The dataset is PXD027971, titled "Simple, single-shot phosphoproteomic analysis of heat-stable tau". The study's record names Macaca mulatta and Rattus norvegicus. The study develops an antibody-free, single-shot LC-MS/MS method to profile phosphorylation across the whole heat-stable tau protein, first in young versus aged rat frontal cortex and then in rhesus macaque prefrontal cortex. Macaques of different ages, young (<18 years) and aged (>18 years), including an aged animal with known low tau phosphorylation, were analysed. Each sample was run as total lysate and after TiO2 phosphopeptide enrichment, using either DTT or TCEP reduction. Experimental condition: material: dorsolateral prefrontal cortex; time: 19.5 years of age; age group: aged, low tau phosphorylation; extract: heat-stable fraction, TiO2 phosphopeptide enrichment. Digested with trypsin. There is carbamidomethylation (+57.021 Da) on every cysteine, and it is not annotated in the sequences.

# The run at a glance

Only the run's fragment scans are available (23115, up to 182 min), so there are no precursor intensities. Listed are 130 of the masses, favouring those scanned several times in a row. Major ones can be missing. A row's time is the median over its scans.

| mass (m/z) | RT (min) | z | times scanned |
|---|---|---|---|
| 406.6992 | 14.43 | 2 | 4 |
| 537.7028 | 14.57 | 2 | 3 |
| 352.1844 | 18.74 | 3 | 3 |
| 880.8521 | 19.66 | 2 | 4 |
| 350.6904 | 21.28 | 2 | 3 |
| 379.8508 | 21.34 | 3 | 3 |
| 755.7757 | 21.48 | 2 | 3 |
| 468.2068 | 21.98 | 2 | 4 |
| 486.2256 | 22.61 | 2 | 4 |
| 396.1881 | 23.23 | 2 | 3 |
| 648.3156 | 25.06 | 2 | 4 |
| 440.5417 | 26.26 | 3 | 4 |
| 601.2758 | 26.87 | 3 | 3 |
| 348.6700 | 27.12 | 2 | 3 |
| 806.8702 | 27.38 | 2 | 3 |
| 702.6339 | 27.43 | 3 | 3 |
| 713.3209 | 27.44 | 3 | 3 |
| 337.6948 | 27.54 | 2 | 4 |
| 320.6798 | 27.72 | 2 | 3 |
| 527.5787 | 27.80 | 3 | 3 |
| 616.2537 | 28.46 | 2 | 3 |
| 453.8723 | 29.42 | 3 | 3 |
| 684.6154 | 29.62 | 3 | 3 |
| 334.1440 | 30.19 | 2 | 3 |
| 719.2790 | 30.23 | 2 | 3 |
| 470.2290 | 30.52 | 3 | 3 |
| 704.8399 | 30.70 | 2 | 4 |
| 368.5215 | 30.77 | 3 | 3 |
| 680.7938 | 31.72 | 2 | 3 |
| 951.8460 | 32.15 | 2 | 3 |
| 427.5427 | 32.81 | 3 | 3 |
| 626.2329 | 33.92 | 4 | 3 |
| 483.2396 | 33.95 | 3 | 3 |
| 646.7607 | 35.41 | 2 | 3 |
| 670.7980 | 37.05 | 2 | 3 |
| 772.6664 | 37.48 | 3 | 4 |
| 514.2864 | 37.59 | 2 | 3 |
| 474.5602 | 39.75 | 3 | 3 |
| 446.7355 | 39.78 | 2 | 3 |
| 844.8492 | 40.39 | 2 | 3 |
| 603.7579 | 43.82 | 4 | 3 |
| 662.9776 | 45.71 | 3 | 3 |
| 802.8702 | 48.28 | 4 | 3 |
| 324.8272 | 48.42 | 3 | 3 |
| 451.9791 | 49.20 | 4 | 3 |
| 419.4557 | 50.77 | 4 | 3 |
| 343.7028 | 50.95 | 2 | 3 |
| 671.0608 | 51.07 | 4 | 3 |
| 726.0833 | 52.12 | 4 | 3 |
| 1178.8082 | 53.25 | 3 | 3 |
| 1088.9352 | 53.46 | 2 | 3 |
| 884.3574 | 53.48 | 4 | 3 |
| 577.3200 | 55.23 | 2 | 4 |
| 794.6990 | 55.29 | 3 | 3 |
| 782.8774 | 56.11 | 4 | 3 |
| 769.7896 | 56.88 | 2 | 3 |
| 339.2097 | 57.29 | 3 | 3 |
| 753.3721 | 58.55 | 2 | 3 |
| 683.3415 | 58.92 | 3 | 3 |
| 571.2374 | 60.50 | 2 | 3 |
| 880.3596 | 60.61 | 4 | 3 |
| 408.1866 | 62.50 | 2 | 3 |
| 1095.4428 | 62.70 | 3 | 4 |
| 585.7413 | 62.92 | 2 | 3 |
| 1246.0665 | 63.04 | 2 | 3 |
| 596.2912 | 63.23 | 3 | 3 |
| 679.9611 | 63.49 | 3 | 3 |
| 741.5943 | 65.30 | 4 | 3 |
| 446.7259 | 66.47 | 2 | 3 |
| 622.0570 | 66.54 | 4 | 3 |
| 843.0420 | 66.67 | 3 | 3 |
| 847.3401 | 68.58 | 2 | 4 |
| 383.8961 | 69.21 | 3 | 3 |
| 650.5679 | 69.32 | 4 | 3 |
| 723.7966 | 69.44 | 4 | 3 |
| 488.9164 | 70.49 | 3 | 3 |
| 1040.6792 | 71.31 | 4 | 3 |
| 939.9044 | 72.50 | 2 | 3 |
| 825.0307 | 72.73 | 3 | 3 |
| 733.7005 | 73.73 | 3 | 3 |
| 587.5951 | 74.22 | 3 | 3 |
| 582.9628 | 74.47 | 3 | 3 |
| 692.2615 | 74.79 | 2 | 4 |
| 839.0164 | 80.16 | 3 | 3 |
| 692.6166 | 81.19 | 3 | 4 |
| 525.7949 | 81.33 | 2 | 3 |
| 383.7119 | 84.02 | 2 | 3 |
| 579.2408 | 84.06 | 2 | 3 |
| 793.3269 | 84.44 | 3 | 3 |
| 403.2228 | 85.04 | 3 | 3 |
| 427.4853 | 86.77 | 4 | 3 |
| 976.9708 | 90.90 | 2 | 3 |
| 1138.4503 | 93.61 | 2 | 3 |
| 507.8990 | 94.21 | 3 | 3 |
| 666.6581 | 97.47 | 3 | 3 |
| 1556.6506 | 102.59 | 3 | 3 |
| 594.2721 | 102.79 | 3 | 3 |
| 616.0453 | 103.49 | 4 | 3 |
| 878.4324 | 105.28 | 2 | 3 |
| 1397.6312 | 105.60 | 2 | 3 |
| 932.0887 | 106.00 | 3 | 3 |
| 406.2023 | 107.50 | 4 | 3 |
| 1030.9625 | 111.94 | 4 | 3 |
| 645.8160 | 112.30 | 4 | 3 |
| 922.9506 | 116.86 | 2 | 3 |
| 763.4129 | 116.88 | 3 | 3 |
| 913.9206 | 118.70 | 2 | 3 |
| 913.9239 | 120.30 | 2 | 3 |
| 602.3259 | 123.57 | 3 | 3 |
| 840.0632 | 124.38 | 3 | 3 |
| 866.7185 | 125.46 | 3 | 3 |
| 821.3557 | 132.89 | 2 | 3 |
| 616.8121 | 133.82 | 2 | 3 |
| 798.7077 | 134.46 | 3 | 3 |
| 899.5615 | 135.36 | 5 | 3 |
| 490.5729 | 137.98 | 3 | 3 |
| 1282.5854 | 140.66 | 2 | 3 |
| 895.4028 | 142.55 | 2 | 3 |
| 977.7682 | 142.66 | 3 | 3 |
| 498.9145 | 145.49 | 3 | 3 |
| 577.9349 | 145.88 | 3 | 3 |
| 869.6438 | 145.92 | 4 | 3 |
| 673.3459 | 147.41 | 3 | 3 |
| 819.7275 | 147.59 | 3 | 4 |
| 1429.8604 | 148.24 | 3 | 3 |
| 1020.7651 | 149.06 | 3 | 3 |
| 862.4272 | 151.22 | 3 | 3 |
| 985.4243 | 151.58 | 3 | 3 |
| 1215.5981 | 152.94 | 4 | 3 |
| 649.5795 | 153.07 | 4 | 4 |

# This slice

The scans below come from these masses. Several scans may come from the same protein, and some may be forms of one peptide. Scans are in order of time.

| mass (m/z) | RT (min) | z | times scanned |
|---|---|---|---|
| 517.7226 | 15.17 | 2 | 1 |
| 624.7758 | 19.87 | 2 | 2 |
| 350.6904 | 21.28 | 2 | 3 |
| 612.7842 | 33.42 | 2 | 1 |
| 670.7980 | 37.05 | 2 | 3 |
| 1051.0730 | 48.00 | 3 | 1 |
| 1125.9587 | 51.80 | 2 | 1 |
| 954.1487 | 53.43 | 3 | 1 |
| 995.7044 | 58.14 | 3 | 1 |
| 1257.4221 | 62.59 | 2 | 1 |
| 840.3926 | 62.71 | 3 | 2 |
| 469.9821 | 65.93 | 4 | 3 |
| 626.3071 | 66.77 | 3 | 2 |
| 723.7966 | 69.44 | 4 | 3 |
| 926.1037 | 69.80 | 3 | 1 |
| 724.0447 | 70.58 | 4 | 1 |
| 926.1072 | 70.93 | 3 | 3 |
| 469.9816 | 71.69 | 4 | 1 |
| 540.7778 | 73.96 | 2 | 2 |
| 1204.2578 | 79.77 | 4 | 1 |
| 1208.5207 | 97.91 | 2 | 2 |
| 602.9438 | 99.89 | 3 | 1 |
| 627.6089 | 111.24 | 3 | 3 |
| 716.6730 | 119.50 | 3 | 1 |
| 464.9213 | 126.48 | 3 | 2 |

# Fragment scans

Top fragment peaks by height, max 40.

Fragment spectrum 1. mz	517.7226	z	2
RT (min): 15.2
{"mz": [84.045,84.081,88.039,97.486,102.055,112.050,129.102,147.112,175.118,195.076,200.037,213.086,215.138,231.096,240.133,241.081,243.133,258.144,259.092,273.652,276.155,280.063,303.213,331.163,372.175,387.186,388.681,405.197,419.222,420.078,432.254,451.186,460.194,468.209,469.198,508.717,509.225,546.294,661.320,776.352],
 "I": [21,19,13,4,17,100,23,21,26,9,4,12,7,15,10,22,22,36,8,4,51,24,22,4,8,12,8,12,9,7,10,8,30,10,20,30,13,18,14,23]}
Assigned peaks: y1 +R (175.118); y2 +K (303.213); y3 +E (432.254); y4 +N (546.294); y4++ (273.652); y5 +D (661.320); y5++ (331.163); y6 +D (776.352); y6++ (388.681); b2 +EE (259.092); b2-H2O (241.081); a1 (102.055); a2 (231.096); parent-H2O++ (508.717); immonium E-H2O (84.045); immonium K-NH3 (84.081); immonium D (88.039)
Sequence: EEDDNEKR [0.99]
Source protein: Protein CDV3 homolog isoform b (CDV3, F7HMA2)

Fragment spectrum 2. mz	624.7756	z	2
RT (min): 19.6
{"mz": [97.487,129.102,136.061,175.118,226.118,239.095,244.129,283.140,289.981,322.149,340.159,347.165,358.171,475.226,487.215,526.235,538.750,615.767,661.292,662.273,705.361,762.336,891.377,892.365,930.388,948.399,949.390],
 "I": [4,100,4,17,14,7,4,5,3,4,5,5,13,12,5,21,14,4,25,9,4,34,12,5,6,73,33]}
Assigned peaks: y1 +R (175.118); y3 +GD (347.165); y4 +Q (475.226); y6 +GE (661.292); y7 +T (762.336); y8 +E (891.377); y9 +G (948.399); y10++ +K (538.750); b4 (358.171); b5 +E (487.215); y9-H2O (930.388); b3-H2O (283.140); b4-H2O (340.159); parent-H2O++ (615.767); internal-DK (244.129)
Sequence: GDKGETGEQGDR [0.99]
Source protein: Collagen alpha-1(I) chain preproprotein (COL1A1, F7BJV7)

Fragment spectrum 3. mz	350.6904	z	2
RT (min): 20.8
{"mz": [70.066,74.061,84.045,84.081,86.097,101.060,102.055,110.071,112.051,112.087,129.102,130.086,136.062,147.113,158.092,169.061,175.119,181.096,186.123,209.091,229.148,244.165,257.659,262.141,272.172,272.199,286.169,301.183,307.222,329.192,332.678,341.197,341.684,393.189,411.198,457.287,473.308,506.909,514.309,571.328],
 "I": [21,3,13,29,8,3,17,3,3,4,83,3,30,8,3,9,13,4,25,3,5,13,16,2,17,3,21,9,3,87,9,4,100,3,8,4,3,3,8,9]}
Assigned peaks: y1 +R (175.119); y2 +P (272.172); y3 +G (329.192); y4 +K (457.287); y4++ (229.148); y5 +G (514.309); y5++ (257.659); y6 +G (571.328); y6++ (286.169); y1-NH3 (158.092); b2-H2O (169.061); b5-H2O (411.198); a1 (102.055); parent-H2O++ (341.684); internal-GK (186.123); immonium P (70.066); immonium E-H2O (84.045); immonium K-NH3 (84.081); immonium R-NH3 (112.087)
Sequence: EGGKGPR [0.99]
Source protein: Collagen alpha-1(I) chain preproprotein (COL1A1, F7BJV7)

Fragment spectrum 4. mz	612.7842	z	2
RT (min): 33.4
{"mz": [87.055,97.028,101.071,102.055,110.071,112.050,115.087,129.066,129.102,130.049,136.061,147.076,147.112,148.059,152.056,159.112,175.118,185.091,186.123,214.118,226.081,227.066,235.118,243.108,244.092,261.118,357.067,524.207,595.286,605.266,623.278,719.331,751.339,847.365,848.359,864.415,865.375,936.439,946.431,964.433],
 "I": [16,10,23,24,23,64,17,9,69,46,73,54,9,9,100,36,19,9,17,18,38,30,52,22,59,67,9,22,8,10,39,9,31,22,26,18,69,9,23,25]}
Assigned peaks: y1 +Q (147.076); y2 +N (261.118); b2 +HP (235.118); b5 +SDS (524.207); b6 +V (623.278); b7 +Q (751.339); b8 +N (865.375); y1-H2O (129.066); y1-NH3 (130.049); y2-H2O (243.108); y2-NH3 (244.092); b6-H2O (605.266); b8-H2O (847.365); b9-H2O (946.431); internal-PS (185.091); internal-NV-CO (186.123); internal-NV (214.118); immonium N (87.055); immonium Q (101.071); immonium H (110.071)
Sequence: HPSDSVQNVNQ [0.99]
Source protein: Reduced folate transporter (SLC19A1, A0A1D5QH58)

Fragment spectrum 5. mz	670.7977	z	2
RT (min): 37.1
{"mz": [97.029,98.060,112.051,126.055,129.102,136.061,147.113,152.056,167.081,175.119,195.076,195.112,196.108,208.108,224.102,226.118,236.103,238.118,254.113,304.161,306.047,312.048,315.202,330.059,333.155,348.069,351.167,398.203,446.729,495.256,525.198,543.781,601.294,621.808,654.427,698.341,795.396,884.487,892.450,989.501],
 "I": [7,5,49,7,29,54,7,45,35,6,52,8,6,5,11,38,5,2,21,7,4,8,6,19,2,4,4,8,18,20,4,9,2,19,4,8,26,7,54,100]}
Assigned peaks: y1 +R (175.119); y2 +E (304.161); y5 +PAE (601.294); y6 +P (698.341); y7 +P (795.396); y7++ (398.203); y8 +P (892.450); y8++ (446.729); y9 +P (989.501); y9++ (495.256); y10++ +P (543.781); b3-H3PO4 (254.113); b4-H3PO4 (351.167); parent-H3PO4++ (621.808); internal-PP (195.112)
Sequence: SS[+79.9663]PPPPPPAEER [0.75]; alternatively S[+79.9663]SPPPPPPAEER [0.25]
Too few site-determining ions to place the modification firmly.
Source protein: Protein capicua homolog (CIC, A0A1D5R6C9)

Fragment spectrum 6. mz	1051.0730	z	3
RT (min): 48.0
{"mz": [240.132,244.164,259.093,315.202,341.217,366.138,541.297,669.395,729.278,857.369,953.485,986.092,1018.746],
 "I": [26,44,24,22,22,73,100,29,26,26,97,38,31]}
Assigned peaks: y2 +PK (244.164); y3 +A (315.202); y5 +PE (541.297); y6 +K (669.395); b6 (729.278); b7 +K (857.369); internal-EE (259.093)
Sequence: GFEEEHKDS[+79.9663]DDDS[+79.9663]SDDEQEKKPEAPK [0.20]; alternatively GFEEEHKDS[+79.9663]DDDSS[+79.9663]DDEQEKKPEAPK [0.20]; alternatively GFEEEHKDSDDDS[+79.9663]S[+79.9663]DDEQEKKPEAPK [0.20]
Too few site-determining ions to place the modification firmly.
Source protein: Splicing factor 3B subunit 2 (SF3B2, G7NC70), if the peptide is right

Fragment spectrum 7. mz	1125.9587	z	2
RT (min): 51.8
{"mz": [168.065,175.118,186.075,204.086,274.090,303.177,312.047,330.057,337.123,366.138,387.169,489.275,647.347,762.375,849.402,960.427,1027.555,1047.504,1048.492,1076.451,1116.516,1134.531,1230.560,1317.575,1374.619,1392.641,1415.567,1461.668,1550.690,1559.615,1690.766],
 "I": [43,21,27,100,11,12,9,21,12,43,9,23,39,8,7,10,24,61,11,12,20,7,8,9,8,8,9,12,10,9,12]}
Assigned peaks: y1 +R (175.118); y2 +Q (303.177); y4 +SV (489.275); y6 +SA (647.347); y7 +D (762.375); y8 +S (849.402); y10 +PT (1047.504); y13 +SNS[+79.9663] (1415.567); y15 +SG (1559.615); y11-H3PO4 (1116.516); y12-H3PO4 (1230.560); y14-H3PO4 (1374.619); y15-H3PO4 (1461.668); y18-H3PO4 (1690.766); internal-PMGT (387.169)
Sequence: M[+15.9949]SPMGTASGSNS[+79.9663]PTSDSASVQR [0.70]; alternatively M[+15.9949]SPMGTASGS[+79.9663]NSPTSDSASVQR [0.10]; alternatively M[+15.9949]S[+79.9663]PMGTASGSNSPTSDSASVQR [0.05]; alternatively M[+15.9949]SPMGTAS[+79.9663]GSNSPTSDSASVQR [0.05]
Too few site-determining ions to place the modification firmly.
Source protein: AN1-type zinc finger protein 5 (Zfand5, B5DF11, Rattus norvegicus)

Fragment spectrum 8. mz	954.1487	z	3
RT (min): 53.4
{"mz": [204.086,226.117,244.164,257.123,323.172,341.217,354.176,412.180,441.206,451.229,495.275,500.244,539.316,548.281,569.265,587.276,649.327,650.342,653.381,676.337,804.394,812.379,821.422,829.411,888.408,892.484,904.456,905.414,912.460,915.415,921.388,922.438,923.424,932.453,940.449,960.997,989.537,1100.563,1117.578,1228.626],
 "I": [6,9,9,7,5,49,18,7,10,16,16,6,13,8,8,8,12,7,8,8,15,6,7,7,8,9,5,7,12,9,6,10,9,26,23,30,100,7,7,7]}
Assigned peaks: y2 +PK (244.164); y3 +P (341.217); y5 +PT (539.316); y8 +PQQ (892.484); y9 +P (989.537); y9++ (495.275); y17++ (960.997); b6 (500.244); b7 +S (587.276); b9 +PQ (812.379); b10 +Q (940.449); y6-NH3 (650.342); y10-NH3 (1100.563); y11-NH3 (1228.626); b5-H2O (354.176); b7-H2O (569.265); b10-H2O (922.438); b10-NH3 (923.424); internal-PQ (226.117); internal-QQ (257.123); internal-QPP (323.172); internal-QSPQ (441.206); internal-PQQP (451.229); internal-PQQPP (548.281); internal-PPQQPT (649.327); internal-PPPQQQ (676.337)
Sequence: GSGVAQSPQQPPPQQQQQPPQQPTPPK [0.90]
Source protein: Phosphofurin acidic cluster sorting protein 1 (PACS1, A0A1D5R6F6)

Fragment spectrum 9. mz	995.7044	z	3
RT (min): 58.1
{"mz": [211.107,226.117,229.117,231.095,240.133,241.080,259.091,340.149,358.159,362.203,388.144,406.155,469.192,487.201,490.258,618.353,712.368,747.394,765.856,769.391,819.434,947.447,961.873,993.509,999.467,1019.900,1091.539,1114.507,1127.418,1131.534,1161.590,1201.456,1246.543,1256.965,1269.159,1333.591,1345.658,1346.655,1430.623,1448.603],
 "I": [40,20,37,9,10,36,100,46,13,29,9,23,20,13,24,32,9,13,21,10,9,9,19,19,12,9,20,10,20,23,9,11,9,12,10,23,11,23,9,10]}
Assigned peaks: y3 +SQK (362.203); y4 +Q (490.258); y5 +K (618.353); y6 +E (747.394); b2 +EV (229.117); b3 +E (358.159); b4 +E (487.201); y10-H3PO4 (1131.534); y11-H3PO4 (1246.543); y12-H3PO4 (1333.591); y13-H3PO4 (1448.603); y17-H3PO4++ (961.873); y20-H3PO4++ (1127.418); b2-H2O (211.107); b3-H2O (340.149); b4-H2O (469.192); internal-EE-CO (231.095); internal-EE-H2O (241.080); internal-EE (259.091); internal-EEF (406.155)
Sequence: EVEEFSEDDDEDDSDDS[+79.9663]EAEKQSQK [0.85]
Source protein: WW domain-binding protein 11 (WBP11, F6S9X4)

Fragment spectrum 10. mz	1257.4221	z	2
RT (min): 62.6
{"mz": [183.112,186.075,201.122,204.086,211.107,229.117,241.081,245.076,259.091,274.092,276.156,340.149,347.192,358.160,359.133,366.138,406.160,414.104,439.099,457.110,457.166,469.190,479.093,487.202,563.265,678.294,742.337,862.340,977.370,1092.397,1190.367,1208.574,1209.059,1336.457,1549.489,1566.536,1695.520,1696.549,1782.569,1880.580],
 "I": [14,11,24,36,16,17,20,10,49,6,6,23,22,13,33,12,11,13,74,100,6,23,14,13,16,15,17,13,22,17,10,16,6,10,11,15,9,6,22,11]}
Compared with scan 9, this peptide measures about 471.26 Da lighter. The peaks in common include that scan's b2, b3 and b4.
Assigned peaks: y2 +EK (276.156); y3 +A (347.192); y5 +SE (563.265); y6 +D (678.294); y10 (1190.367); y16 (1880.580); b2 +EV (229.117); b3 +E (358.160); b4 +E (487.202); y8-H3PO4 (862.340); y9-H3PO4 (977.370); y10-H3PO4 (1092.397); y12-H3PO4 (1336.457); b2-H2O (211.107); b3-H2O (340.149); b4-H2O (469.190); a2 (201.122); internal-EE-H2O (241.081); internal-ED (245.076); internal-EE (259.091); internal-EEF (406.160)
Sequence: EVEEFSEDDDEDDS[+79.9663]DDSEAEK [0.99]
Source protein: WW domain-binding protein 11 (WBP11, F6S9X4)

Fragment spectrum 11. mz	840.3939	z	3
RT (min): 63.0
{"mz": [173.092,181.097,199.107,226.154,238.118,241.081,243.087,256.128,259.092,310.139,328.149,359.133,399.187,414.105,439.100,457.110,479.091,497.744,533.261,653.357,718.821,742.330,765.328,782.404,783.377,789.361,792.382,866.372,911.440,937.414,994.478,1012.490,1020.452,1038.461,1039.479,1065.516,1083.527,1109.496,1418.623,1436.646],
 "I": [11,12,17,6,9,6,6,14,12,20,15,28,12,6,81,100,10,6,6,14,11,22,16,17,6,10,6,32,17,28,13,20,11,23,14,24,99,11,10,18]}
Assigned peaks: y7 (765.328); y8 +T (866.372); y9 +A (937.414); y10 +T (1038.461); y11 +A (1109.496); y14 +PTE (1436.646); y14++ (718.821); b2 +KP (226.154); b6 (653.357); b7 +E (782.404); b8 +E (911.440); b9 +T (1012.490); b10 +A (1083.527); y10-H2O (1020.452); y14-H2O (1418.623); b9-H2O (994.478); b9-H2O++ (497.744); b10-H2O (1065.516); b10-H2O++ (533.261); b15-NH3++ (783.377); internal-TA (173.092); internal-PT-H2O (181.097); internal-PT (199.107); internal-EE-H2O (241.081); internal-EE (259.092); internal-PTE-H2O (310.139); internal-PTE (328.149); internal-ETAP (399.187)
Sequence: KPAEQVEETAPTEATATKEEEGSS [0.90]
Source protein: Mitochondrial intermembrane space import and assembly protein 40 (EGK_20377, G7NST1)

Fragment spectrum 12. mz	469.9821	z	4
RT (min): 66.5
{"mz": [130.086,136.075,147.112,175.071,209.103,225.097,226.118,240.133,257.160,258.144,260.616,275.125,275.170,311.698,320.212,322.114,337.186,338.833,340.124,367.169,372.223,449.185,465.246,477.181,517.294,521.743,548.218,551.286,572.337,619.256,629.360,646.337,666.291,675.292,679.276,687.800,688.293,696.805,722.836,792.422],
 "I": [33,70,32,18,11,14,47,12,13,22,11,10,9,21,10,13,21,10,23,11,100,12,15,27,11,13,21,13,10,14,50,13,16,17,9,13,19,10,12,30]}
Assigned peaks: y1 +K (147.112); y2 +Q (275.170); y3 +P (372.223); y5 +SL (572.337); y6 +G (629.360); y7 +Y (792.422); y8++ +H (465.246); y10++ +TA (551.286); b3 +DSH (340.124); b4 +H (477.181); b5 +A (548.218); b6 +A (619.256); b13++ (696.805); y1-NH3 (130.086); y2-H2O (257.160); y2-NH3 (258.144); b3-H2O (322.114); b13-H2O++ (687.800); b13-NH3++ (688.293); a2 (175.071); a4 (449.185); internal-HA (209.103); internal-SH (225.097); internal-PQ (226.118); internal-HH (275.125); immonium Y (136.075)
Sequence: DSHHAAR[+0.9840]TAHYGSLPQK [0.90]
Source protein: Myelin basic protein (EGK_09789, A0A8J8YSG1)

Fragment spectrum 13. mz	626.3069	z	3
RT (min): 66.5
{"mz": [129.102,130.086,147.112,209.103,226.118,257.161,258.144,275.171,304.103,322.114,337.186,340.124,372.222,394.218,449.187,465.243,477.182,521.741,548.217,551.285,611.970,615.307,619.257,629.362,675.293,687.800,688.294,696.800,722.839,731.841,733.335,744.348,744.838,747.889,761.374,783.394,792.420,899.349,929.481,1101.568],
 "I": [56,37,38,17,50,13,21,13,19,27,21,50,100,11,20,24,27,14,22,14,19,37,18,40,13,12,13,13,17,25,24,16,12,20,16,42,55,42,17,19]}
Same neutral mass as scan 12, in a different charge state and at about the same time. Recurring here: that scan's b13++, y1, y2, y3, y6, y7, y8++ and y10++.
Assigned peaks: y1 +K (147.112); y2 +Q (275.171); y3 +P (372.222); y6 +GSL (629.362); y7 +Y (792.420); y8 +H (929.481); y8++ (465.243); y10 +TA (1101.568); y10++ (551.285); b3 +DSH (340.124); b4 +H (477.182); b5 +A (548.217); b6 +A (619.257); b13++ (696.800); y1-H2O (129.102); y1-NH3 (130.086); y2-H2O (257.161); y2-NH3 (258.144); b3-H2O (322.114); b13-H2O++ (687.800); b13-NH3++ (688.294); b14-NH3++ (744.838); a4 (449.187); internal-HA (209.103); internal-PQ (226.118)
Sequence: DSHHAAR[+0.9840]TAHYGSLPQK [0.90]
Source protein: Myelin basic protein (EGK_09789, A0A8J8YSG1)

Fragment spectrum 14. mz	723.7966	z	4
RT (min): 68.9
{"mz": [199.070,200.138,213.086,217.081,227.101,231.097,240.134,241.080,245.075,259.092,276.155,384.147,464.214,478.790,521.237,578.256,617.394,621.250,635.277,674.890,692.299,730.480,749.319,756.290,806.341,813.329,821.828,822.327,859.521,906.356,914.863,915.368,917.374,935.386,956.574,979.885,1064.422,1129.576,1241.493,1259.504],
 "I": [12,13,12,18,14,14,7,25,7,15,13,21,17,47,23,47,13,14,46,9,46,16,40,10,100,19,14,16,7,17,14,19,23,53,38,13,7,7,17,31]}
Assigned peaks: y2 +EK (276.155); y4 +GM (464.214); y5 +G (521.237); y6 +G (578.256); y7 +G (635.277); y8 +G (692.299); y9 +G (749.319); y10 +G (806.341); y11 +E (935.386); y12 +E (1064.422); b2 +EE (259.092); b10 (1259.504); b14++ (821.828); b15++ +W (914.863); y11-H2O (917.374); b2-H2O (241.080); b10-H2O (1241.493); b10-H2O++ (621.250); b13-NH3++ (756.290); b15-NH3++ (906.356); a2 (231.097); internal-DP (213.086); internal-ED-CO (217.081); internal-ED (245.075); internal-PGDN (384.147); b14++ 13C (822.327); b15++ 13C (915.368)
Sequence: EEDDNEKRQDPGDNWEEGGGGGGGMEK [0.99]
Source protein: Protein CDV3 homolog isoform b (CDV3, F7HMA2)

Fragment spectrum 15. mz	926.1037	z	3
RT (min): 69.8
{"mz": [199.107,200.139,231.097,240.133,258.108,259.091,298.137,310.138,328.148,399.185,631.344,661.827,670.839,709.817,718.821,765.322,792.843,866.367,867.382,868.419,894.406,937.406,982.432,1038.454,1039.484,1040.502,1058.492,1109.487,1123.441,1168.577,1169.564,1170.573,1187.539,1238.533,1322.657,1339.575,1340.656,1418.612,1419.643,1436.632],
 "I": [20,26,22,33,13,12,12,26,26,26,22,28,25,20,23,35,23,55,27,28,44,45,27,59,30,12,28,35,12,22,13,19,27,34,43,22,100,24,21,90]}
Against scan 11, the neutral mass is about 257.13 Da heavier. Recurring here: that scan's y7, y8, y9, y10, y11, y14 and y14++. Moved by the same mass: scan 11's b8 to 1168.577 (b10 here), b10 to 1340.656 (b12 here).
Assigned peaks: y7 (765.322); y8 +T (866.367); y9 +A (937.406); y10 +T (1038.454); y11 +A (1109.487); y12 +E (1238.533); y13 +T (1339.575); y14 +P (1436.632); y14++ (718.821); b10 (1168.577); b12 +TA (1340.656); b12++ (670.839); y14-H2O (1418.612); y14-H2O++ (709.817); b2-H2O (240.133); b12-H2O (1322.657); b12-H2O++ (661.827); internal-PT (199.107); internal-ET (231.097); internal-EQ (258.108); internal-EE (259.091); internal-PAE (298.137); internal-PTE-H2O (310.138); internal-PTE (328.148); internal-ETAP (399.185)
Sequence: EKKPAEQVEETAPTEATATKEEEGSS [0.90]
Source protein: Mitochondrial intermembrane space import and assembly protein 40 (EGK_20377, G7NST1)

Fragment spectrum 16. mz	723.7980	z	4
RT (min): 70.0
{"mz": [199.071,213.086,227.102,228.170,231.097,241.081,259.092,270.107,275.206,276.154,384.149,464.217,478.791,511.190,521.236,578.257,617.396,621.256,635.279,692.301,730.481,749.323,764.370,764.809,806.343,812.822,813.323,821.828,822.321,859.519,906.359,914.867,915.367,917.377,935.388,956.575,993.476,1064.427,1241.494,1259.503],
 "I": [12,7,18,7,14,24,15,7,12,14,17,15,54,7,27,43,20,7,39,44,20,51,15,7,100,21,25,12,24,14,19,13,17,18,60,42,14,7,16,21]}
The same precursor as scan 14. Recurring here: scan 14's y5, y6, y7, y8, y9, y10, y11 and y12.
Assigned peaks: y2 +EK (276.154); y4 +GM (464.217); y5 +G (521.236); y6 +G (578.257); y7 +G (635.279); y8 +G (692.301); y9 +G (749.323); y10 +G (806.343); y11 +E (935.388); y12 +E (1064.427); b2 +EE (259.092); b10 (1259.503); b13++ +PGD (764.809); b14++ +N (821.828); b15++ +W (914.867); y11-H2O (917.377); b2-H2O (241.081); b10-H2O (1241.494); b10-H2O++ (621.256); b14-H2O++ (812.822); b14-NH3++ (813.323); b15-NH3++ (906.359); a2 (231.097); internal-DP (213.086); internal-DPG (270.107); internal-PGDN (384.149); b15++ 13C (915.367)
Sequence: EEDDNEKRQDPGDNWEEGGGGGGGMEK [0.99]
Source protein: Protein CDV3 homolog isoform b (CDV3, F7HMA2)

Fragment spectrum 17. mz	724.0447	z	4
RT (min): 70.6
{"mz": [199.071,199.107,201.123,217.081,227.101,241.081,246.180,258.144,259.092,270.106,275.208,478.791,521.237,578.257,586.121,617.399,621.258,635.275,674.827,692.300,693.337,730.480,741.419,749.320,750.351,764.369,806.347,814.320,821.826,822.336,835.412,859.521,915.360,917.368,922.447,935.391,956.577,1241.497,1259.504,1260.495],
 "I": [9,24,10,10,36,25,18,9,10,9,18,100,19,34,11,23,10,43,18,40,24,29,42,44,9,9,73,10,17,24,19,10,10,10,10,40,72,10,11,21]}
Assigned peaks: y5 (521.237); y6 +G (578.257); y7 +G (635.275); y8 +G (692.300); y9 +G (749.320); y10 +G (806.347); y11 +E (935.391); b2 +EE (259.092); b10 (1259.504); b14++ (821.826); y2-H2O (258.144); y11-H2O (917.368); b2-H2O (241.081); b10-H2O (1241.497); b10-H2O++ (621.258); internal-DPG (270.106)
Sequence: EEDDNEKRQDPGDNWEEGGGGGGGMEK picked at isotope +1 [0.50]; alternatively EEDDNEKRQDPGDN[+0.9840]WEEGGGGGGGMEK [0.15]; alternatively EEDDN[+0.9840]EKRQDPGDNWEEGGGGGGGMEK [0.10]; alternatively EEDDNEKRQ[+0.9840]DPGDNWEEGGGGGGGMEK [0.05]
Source protein: Protein CDV3 homolog isoform b (CDV3, F7HMA2)

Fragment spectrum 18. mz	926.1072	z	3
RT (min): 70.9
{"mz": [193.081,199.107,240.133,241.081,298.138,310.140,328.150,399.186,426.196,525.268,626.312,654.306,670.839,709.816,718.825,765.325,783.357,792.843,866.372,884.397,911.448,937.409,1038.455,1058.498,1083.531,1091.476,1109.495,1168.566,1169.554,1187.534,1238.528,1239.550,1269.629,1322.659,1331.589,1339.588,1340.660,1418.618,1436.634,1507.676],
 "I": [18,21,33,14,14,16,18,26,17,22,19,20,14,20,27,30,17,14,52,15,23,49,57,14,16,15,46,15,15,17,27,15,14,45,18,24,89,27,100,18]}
Same precursor as scan 15. Shared peaks include scan 15's y8, y9, y10, y11, y12, y13, y14 and y14++.
Assigned peaks: y2 +SS (193.081); y7 (765.325); y8 +T (866.372); y9 +A (937.409); y10 +T (1038.455); y11 +A (1109.495); y12 +E (1238.528); y13 +T (1339.588); y14 +P (1436.634); y14++ (718.825); y15 +A (1507.676); b11 (1269.629); b12 +A (1340.660); b12++ (670.839); y11-H2O (1091.476); y14-H2O (1418.618); y14-H2O++ (709.816); y23-NH3++ (1187.534); b2-H2O (240.133); b11-H2O++ (626.312); b12-H2O (1322.659); b17-H2O++ (911.448); internal-PT (199.107); internal-PAE (298.138); internal-PTE-H2O (310.140); internal-PTE (328.150); internal-ETAP (399.186); internal-PAEQ (426.196); internal-PAEQV (525.268); internal-PAEQVE (654.306)
Sequence: EKKPAEQVEETAPTEATATKEEEGSS [0.90]
Source protein: Mitochondrial intermembrane space import and assembly protein 40 (EGK_20377, G7NST1)

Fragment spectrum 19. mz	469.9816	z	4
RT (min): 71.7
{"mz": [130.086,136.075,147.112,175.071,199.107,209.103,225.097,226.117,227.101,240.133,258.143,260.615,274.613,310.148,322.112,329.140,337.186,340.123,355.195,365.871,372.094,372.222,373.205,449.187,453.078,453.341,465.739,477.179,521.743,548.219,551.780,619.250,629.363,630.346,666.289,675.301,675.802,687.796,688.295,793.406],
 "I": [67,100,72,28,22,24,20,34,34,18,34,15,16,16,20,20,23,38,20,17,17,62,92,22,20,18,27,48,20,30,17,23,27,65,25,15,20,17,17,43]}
The same neutral mass as scan 13, in a different charge state, but 5 min later. A modification may sit on another residue here, which would move the fragments between the two sites. The peaks in common include that scan's b3, b4, b5, b6 and y1.
Assigned peaks: y1 +K (147.112); y3 +PQ[+0.9840] (373.205); y6 +GSL (630.346); y7 +Y (793.406); y8++ +H (465.739); y10++ +TA (551.780); b3 +DSH (340.123); b4 +H (477.179); b5 +A (548.219); b5++ (274.613); b6 +A (619.250); y1-NH3 (130.086); y2-H2O (258.143); y3-H2O (355.195); b3-H2O (322.112); b13-NH3++ (687.796); a2 (175.071); a4 (449.187); internal-PQ[+0.9840]-CO (199.107); internal-HA (209.103); internal-SH (225.097); internal-PQ[+0.9840] (227.101); internal-TAH (310.148); immonium Y (136.075); b13-NH3++ 13C (688.295)
Sequence: DSHHAARTAHYGSLPQ[+0.9840]K [0.90]
Source protein: Myelin basic protein (EGK_09789, A0A8J8YSG1)

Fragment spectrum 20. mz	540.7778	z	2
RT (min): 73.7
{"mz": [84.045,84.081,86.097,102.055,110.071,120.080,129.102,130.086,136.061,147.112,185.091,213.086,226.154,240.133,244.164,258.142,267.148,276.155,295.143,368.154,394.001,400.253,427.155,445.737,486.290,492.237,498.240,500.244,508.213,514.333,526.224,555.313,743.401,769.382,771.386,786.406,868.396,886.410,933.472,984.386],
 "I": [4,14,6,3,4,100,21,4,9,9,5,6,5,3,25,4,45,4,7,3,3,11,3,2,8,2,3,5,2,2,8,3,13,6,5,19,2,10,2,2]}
Assigned peaks: y1 +K (147.112); y2 +P (244.164); y4 +GV (400.253); y8 (786.406); y9 +F (933.472); b2 +FF (295.143); y1-H2O (129.102); y1-NH3 (130.086); y2-H2O (226.154); y8-NH3 (769.382); a2 (267.148); immonium K-NH3 (84.081); immonium F (120.080)
Sequence: FFGGDR[+0.9840]GVPK [0.90]
Source protein: Myelin basic protein (EGK_09789, A0A8J8YSG1)

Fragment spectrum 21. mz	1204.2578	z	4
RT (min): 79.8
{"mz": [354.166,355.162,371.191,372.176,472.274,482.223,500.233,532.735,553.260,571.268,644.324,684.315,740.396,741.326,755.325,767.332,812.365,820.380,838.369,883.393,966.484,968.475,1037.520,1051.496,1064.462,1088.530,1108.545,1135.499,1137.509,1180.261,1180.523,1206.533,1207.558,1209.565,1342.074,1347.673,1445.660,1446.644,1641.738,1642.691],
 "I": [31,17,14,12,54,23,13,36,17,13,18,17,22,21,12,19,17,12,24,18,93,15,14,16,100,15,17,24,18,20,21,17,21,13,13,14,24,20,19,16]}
Assigned peaks: none made
Sequence: no peptide assigned

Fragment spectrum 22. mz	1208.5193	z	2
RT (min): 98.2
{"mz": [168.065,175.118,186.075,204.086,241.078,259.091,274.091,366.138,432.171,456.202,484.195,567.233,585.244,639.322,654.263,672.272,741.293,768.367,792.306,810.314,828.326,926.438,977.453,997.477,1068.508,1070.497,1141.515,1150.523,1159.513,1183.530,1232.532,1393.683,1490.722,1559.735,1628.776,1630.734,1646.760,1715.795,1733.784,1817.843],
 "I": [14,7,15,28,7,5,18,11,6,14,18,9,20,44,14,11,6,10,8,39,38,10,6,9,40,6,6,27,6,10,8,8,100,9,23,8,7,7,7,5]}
Assigned peaks: none made
Sequence: none found

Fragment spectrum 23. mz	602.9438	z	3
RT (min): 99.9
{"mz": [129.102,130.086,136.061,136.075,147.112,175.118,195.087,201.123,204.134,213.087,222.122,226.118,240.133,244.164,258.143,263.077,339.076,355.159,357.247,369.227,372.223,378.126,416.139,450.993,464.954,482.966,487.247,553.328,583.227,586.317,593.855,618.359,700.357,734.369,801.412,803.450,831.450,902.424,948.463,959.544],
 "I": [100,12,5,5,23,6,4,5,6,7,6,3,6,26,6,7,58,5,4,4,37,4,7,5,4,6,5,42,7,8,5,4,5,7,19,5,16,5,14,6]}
Assigned peaks: y1 +K (147.112); y2 +G (204.134); y4 +PA (372.223); y5 +D (487.247); y6 +V (586.317); y7 +N (700.357); y8 +T (801.412); b4 (416.139); y1-H2O (129.102); y1-NH3 (130.086); y3-NH3 (258.143); internal-PAG (226.118)
Sequence: N[+0.9840]GNELSDFQTNVDPAGK [0.75]; alternatively NGN[+0.9840]ELSDFQTNVDPAGK [0.10]
Source protein: Signal regulatory protein alpha (SIRPA, A0A5F7ZTA6)

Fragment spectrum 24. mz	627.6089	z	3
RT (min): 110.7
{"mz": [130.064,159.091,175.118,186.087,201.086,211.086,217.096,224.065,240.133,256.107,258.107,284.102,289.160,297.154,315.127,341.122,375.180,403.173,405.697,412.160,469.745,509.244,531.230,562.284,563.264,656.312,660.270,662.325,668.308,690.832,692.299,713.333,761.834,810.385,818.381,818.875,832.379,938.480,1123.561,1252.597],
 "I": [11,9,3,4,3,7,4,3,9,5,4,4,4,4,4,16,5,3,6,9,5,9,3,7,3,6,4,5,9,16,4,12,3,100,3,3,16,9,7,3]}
Assigned peaks: y1 +R (175.118); y3 +GG (289.160); y5 +GY (509.244); y6 +F (656.312); y7 +G (713.333); y8 +P (810.385); y8++ (405.697); y9 +K (938.480); y9++ (469.745); y11 +GQ (1123.561); y11++ (562.284); y12 +E (1252.597); y13++ +A (662.325); y14++ +G (690.832); y16-H3PO4++ (818.381); b2-H3PO4 (217.096); b3-H3PO4 (403.173); b5-H3PO4 (531.230); b6-H3PO4 (660.270); internal-GQ (186.087); internal-AE (201.086); internal-GAE (258.107); internal-EGQ (315.127); immonium W (159.091); y16-H3PO4++ 13C (818.875)
Sequence: FS[+79.9663]WGAEGQKPGFGYGGR [0.99]
Source protein: Myelin basic protein (EGK_09789, A0A8J8YSG1)

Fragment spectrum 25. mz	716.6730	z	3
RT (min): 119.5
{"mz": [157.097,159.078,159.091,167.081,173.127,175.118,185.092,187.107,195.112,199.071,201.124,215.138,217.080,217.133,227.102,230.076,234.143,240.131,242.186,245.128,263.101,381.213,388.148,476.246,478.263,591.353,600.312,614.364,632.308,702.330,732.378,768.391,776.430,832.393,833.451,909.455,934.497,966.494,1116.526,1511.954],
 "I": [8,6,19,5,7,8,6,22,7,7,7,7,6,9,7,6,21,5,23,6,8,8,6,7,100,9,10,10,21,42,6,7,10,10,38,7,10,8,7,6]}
Assigned peaks: y2 +SK (234.143); y3 +F (381.213); y4 +P (478.263); y5 +L (591.353); y7 +GQ (776.430); y8 +G (833.451); y9 +T (934.497); b2 +KL (242.186); b10-H3PO4 (1116.526); internal-TG (159.078); internal-DT-H2O (199.071); internal-DT (217.080); internal-PF-CO (217.133); internal-DN (230.076); internal-PF (245.128); internal-NDTG (388.148)
Sequence: KLS[+79.9663]LGQYDNDTGGQLPFSK [0.75]; alternatively KLSLGQY[+79.9663]DNDTGGQLPFSK [0.10]
Too few site-determining ions to place the modification firmly.
Source protein: Tensin-1 (TNS3, A0A5F7ZT95)

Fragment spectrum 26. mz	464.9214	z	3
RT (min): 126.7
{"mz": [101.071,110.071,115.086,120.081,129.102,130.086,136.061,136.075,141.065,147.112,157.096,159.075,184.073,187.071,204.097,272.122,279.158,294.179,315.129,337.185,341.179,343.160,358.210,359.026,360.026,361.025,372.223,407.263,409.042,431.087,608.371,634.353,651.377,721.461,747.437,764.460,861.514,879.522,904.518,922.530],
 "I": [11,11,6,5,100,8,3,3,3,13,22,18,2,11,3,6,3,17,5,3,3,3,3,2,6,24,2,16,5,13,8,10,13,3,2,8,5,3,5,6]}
Assigned peaks: y1 +K (147.112); y2 +F (294.179); y3 +I (407.263); y5 +SR[+0.9840] (651.377); y6 +L (764.460); y8 +GT (922.530); b2 +GV (157.096); b3 +D (272.122); b4 +A (343.160); y1-NH3 (130.086); y5-NH3 (634.353); y6-NH3 (747.437); y8-H2O (904.518); a2 (129.102); internal-GT-H2O (141.065); internal-GT (159.075); internal-DA (187.071); internal-DAQ (315.129); immonium Q (101.071); immonium F (120.081)
Sequence: GVDAQGTLSR[+0.9840]IFK [0.90]
Source protein: Myelin basic protein (EGK_09789, A0A8J8YSG1)

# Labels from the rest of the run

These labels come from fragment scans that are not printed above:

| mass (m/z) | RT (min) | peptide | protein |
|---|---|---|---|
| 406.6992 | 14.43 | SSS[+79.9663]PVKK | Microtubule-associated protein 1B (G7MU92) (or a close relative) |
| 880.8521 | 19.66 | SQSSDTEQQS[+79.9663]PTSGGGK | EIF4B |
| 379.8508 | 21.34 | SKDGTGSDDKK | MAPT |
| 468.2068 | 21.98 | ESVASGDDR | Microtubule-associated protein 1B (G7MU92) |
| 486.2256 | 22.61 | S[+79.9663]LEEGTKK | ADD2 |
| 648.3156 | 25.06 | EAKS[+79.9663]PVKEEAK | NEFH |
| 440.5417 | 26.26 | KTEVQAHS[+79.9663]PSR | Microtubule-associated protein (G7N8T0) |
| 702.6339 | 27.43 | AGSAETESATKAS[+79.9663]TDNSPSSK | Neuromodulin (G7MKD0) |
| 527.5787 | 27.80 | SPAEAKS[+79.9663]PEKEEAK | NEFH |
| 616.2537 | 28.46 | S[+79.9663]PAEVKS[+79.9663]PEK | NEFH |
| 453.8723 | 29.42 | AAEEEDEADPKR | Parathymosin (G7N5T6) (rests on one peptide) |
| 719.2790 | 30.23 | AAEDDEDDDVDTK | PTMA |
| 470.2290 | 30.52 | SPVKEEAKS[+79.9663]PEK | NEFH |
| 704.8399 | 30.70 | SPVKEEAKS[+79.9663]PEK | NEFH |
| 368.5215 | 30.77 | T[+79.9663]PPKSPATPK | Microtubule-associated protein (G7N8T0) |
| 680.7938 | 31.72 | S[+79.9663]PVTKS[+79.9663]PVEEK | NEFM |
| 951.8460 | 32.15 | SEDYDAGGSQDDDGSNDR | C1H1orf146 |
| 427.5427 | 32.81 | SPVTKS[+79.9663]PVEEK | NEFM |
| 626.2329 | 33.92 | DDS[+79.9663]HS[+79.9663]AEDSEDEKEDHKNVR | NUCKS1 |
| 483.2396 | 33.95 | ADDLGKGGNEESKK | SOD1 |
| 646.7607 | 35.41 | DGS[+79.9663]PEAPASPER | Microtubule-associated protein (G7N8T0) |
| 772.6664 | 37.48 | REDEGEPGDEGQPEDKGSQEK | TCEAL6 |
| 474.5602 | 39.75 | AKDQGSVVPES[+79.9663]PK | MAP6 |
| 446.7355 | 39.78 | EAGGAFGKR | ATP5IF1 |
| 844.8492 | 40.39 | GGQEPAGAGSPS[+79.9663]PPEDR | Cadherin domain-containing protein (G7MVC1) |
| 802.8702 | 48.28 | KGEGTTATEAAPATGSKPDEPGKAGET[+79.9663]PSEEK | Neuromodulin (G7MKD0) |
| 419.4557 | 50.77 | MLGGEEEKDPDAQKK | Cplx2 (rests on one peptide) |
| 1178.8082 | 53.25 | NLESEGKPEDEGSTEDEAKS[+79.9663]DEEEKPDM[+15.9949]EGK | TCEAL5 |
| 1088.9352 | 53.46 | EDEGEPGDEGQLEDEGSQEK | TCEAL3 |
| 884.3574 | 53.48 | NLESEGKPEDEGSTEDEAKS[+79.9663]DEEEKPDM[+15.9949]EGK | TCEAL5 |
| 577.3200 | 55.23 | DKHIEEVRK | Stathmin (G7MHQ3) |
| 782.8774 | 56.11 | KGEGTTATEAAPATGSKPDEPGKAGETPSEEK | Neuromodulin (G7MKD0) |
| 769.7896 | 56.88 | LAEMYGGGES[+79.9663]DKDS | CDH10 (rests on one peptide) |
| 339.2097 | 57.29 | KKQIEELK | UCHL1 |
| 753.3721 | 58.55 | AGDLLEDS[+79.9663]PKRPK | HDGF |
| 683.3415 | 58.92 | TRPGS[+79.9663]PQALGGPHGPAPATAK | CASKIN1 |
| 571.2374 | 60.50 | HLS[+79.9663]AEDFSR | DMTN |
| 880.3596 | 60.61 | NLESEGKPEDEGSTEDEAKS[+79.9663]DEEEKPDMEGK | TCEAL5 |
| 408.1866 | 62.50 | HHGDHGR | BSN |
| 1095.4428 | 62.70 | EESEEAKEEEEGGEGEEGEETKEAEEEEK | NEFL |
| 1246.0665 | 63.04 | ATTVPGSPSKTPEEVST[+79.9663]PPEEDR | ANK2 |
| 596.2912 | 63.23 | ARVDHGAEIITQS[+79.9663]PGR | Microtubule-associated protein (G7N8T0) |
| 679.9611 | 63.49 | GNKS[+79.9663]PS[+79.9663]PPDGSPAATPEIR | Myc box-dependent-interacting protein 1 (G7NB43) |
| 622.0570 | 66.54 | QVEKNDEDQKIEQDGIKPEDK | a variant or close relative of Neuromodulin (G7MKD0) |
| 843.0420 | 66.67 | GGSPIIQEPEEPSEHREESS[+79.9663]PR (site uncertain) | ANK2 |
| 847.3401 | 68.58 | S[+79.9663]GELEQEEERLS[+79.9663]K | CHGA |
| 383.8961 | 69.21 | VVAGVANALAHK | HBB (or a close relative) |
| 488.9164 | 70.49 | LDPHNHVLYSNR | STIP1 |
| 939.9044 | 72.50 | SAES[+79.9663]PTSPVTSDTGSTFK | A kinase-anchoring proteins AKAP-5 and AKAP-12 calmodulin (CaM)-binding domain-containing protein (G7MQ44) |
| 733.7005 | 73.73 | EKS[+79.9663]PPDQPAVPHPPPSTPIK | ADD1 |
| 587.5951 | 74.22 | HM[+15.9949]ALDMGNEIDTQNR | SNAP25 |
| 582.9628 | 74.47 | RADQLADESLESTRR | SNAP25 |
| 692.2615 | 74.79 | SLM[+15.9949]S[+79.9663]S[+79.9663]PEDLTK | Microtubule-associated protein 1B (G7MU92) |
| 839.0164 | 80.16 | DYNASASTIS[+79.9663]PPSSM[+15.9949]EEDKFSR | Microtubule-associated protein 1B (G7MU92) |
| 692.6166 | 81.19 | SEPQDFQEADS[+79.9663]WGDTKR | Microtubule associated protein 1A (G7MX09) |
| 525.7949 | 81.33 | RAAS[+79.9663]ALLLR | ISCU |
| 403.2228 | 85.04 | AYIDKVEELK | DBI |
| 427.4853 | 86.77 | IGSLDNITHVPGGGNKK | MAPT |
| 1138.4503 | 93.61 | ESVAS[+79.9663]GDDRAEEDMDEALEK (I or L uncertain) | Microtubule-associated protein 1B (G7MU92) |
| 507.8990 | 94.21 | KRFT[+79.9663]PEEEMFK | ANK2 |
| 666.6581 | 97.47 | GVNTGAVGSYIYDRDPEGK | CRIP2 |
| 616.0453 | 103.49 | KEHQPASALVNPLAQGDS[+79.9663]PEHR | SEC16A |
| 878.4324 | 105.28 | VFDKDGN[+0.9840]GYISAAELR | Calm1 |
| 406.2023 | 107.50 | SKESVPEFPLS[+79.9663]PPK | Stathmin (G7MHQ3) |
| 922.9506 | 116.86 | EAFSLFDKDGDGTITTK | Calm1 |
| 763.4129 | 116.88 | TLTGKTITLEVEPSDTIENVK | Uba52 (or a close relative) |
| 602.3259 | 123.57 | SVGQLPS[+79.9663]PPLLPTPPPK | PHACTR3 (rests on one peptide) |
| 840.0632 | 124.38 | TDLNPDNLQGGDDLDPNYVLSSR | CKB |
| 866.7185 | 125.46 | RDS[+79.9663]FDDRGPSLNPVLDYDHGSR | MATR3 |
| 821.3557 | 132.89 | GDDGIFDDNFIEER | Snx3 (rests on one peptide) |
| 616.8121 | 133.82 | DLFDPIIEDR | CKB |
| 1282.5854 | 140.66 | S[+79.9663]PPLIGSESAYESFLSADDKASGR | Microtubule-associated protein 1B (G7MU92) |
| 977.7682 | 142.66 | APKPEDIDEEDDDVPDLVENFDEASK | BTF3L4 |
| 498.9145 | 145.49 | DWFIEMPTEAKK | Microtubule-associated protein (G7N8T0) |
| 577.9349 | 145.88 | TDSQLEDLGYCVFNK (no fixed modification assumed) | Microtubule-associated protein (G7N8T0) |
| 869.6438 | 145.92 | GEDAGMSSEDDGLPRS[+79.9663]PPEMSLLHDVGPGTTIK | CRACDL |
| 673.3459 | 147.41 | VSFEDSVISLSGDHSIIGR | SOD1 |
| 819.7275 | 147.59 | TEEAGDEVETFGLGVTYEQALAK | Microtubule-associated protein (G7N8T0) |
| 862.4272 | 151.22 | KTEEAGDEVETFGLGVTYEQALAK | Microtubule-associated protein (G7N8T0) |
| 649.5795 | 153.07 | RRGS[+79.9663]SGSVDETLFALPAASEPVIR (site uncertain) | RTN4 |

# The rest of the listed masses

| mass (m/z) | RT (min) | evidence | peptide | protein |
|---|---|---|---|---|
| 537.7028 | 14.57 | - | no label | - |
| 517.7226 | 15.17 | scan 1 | EEDDNEKR | CDV3 |
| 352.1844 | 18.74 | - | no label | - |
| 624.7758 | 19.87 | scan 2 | GDKGETGEQGDR | COL1A1 |
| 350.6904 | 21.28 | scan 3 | EGGKGPR | COL1A1 |
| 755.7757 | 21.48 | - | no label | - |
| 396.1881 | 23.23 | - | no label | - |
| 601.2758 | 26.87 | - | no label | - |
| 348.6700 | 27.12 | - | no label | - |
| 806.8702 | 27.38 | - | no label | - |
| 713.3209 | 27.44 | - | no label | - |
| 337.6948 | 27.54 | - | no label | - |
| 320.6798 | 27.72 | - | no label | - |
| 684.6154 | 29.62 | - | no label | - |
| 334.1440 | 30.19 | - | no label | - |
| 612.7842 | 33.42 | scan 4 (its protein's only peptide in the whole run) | HPSDSVQNVNQ | SLC19A1 (rests on one peptide) |
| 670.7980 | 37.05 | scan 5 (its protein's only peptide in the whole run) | SS[+79.9663]PPPPPPAEER (site uncertain) | CIC (rests on one peptide) |
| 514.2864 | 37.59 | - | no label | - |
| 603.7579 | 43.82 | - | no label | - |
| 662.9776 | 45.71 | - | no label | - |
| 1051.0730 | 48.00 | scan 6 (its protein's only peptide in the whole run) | GFEEEHKDS[+79.9663]DDDS[+79.9663]SDDEQEKKPEAPK (only a guess) | SF3B2, if the peptide is right (rests on one peptide) |
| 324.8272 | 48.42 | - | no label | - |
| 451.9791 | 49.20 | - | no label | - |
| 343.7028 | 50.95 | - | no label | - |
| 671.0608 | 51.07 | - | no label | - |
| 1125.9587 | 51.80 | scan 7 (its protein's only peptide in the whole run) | M[+15.9949]SPMGTASGSNS[+79.9663]PTSDSASVQR (site uncertain) | Zfand5 (rests on one peptide) |
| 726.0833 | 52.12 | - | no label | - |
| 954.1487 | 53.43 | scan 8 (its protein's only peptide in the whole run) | GSGVAQSPQQPPPQQQQQPPQQPTPPK | PACS1 (rests on one peptide) |
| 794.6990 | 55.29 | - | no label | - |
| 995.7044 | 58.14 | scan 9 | EVEEFSEDDDEDDSDDS[+79.9663]EAEKQSQK | WBP11 |
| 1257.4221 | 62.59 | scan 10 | EVEEFSEDDDEDDS[+79.9663]DDSEAEK | WBP11 |
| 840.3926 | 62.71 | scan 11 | KPAEQVEETAPTEATATKEEEGSS | Mitochondrial intermembrane space import and assembly protein 40 (G7NST1) |
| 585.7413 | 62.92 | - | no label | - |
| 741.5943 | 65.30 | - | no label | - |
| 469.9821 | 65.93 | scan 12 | DSHHAAR[+0.9840]TAHYGSLPQK | Myelin basic protein (A0A8J8YSG1) |
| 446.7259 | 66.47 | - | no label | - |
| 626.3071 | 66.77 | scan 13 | DSHHAAR[+0.9840]TAHYGSLPQK | Myelin basic protein (A0A8J8YSG1) |
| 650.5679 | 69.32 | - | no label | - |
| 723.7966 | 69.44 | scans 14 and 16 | EEDDNEKRQDPGDNWEEGGGGGGGMEK | CDV3 |
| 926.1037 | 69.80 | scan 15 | EKKPAEQVEETAPTEATATKEEEGSS | Mitochondrial intermembrane space import and assembly protein 40 (G7NST1) |
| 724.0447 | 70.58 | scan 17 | EEDDNEKRQDPGDNWEEGGGGGGGMEK picked at isotope +1 (modification uncertain) | CDV3 |
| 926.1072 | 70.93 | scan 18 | EKKPAEQVEETAPTEATATKEEEGSS | Mitochondrial intermembrane space import and assembly protein 40 (G7NST1) |
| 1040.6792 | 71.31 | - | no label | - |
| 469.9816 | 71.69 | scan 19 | DSHHAARTAHYGSLPQ[+0.9840]K | Myelin basic protein (A0A8J8YSG1) |
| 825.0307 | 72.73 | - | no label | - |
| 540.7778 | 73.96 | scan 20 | FFGGDR[+0.9840]GVPK | Myelin basic protein (A0A8J8YSG1) |
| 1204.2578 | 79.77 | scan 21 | no label | - |
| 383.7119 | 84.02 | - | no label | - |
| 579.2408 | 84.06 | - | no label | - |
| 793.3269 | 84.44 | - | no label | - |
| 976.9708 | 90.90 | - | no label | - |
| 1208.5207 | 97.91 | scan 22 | no label | - |
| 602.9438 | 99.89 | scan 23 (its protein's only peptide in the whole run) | N[+0.9840]GNELSDFQTNVDPAGK (uncertain) | SIRPA (rests on one peptide) |
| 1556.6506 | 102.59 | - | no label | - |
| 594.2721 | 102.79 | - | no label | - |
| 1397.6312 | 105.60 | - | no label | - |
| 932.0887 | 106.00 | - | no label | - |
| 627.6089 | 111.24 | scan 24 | FS[+79.9663]WGAEGQKPGFGYGGR | Myelin basic protein (A0A8J8YSG1) |
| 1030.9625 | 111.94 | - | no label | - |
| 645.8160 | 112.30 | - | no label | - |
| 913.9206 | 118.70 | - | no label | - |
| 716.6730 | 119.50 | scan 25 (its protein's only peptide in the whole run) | KLS[+79.9663]LGQYDNDTGGQLPFSK (site uncertain) | TNS3 (rests on one peptide) |
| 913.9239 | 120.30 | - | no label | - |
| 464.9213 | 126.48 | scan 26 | GVDAQGTLSR[+0.9840]IFK | Myelin basic protein (A0A8J8YSG1) |
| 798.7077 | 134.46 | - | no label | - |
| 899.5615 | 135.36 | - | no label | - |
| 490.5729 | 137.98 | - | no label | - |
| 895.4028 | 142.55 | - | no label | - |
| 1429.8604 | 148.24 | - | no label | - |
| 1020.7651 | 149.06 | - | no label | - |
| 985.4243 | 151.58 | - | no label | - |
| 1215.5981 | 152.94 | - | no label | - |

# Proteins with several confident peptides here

- Scans 1, 14, 16 and 17: 2 peptides of Protein CDV3 homolog isoform b (CDV3, F7HMA2). These scans cover residues 109-135 of its 257 residues.
- Scans 2 and 3: 2 peptides of Collagen alpha-1(I) chain preproprotein (COL1A1, F7BJV7). These scans cover residues 904-910 and 1094-1105 of its 1464 residues.
- Scans 9 and 10: 2 peptides of WW domain-binding protein 11 (WBP11, F6S9X4). These scans cover residues 348-372 of its 641 residues.
- Scans 11, 15 and 18: 2 peptides of Mitochondrial intermembrane space import and assembly protein 40 (EGK_20377, G7NST1). These scans cover residues 117-142 of its 142 residues.
- Scans 12, 13, 19, 20, 24 and 26: 4 peptides of Myelin basic protein (EGK_09789, A0A8J8YSG1). These scans cover residues 178-187, 193-209, 248-264 and 277-289 of its 304 residues.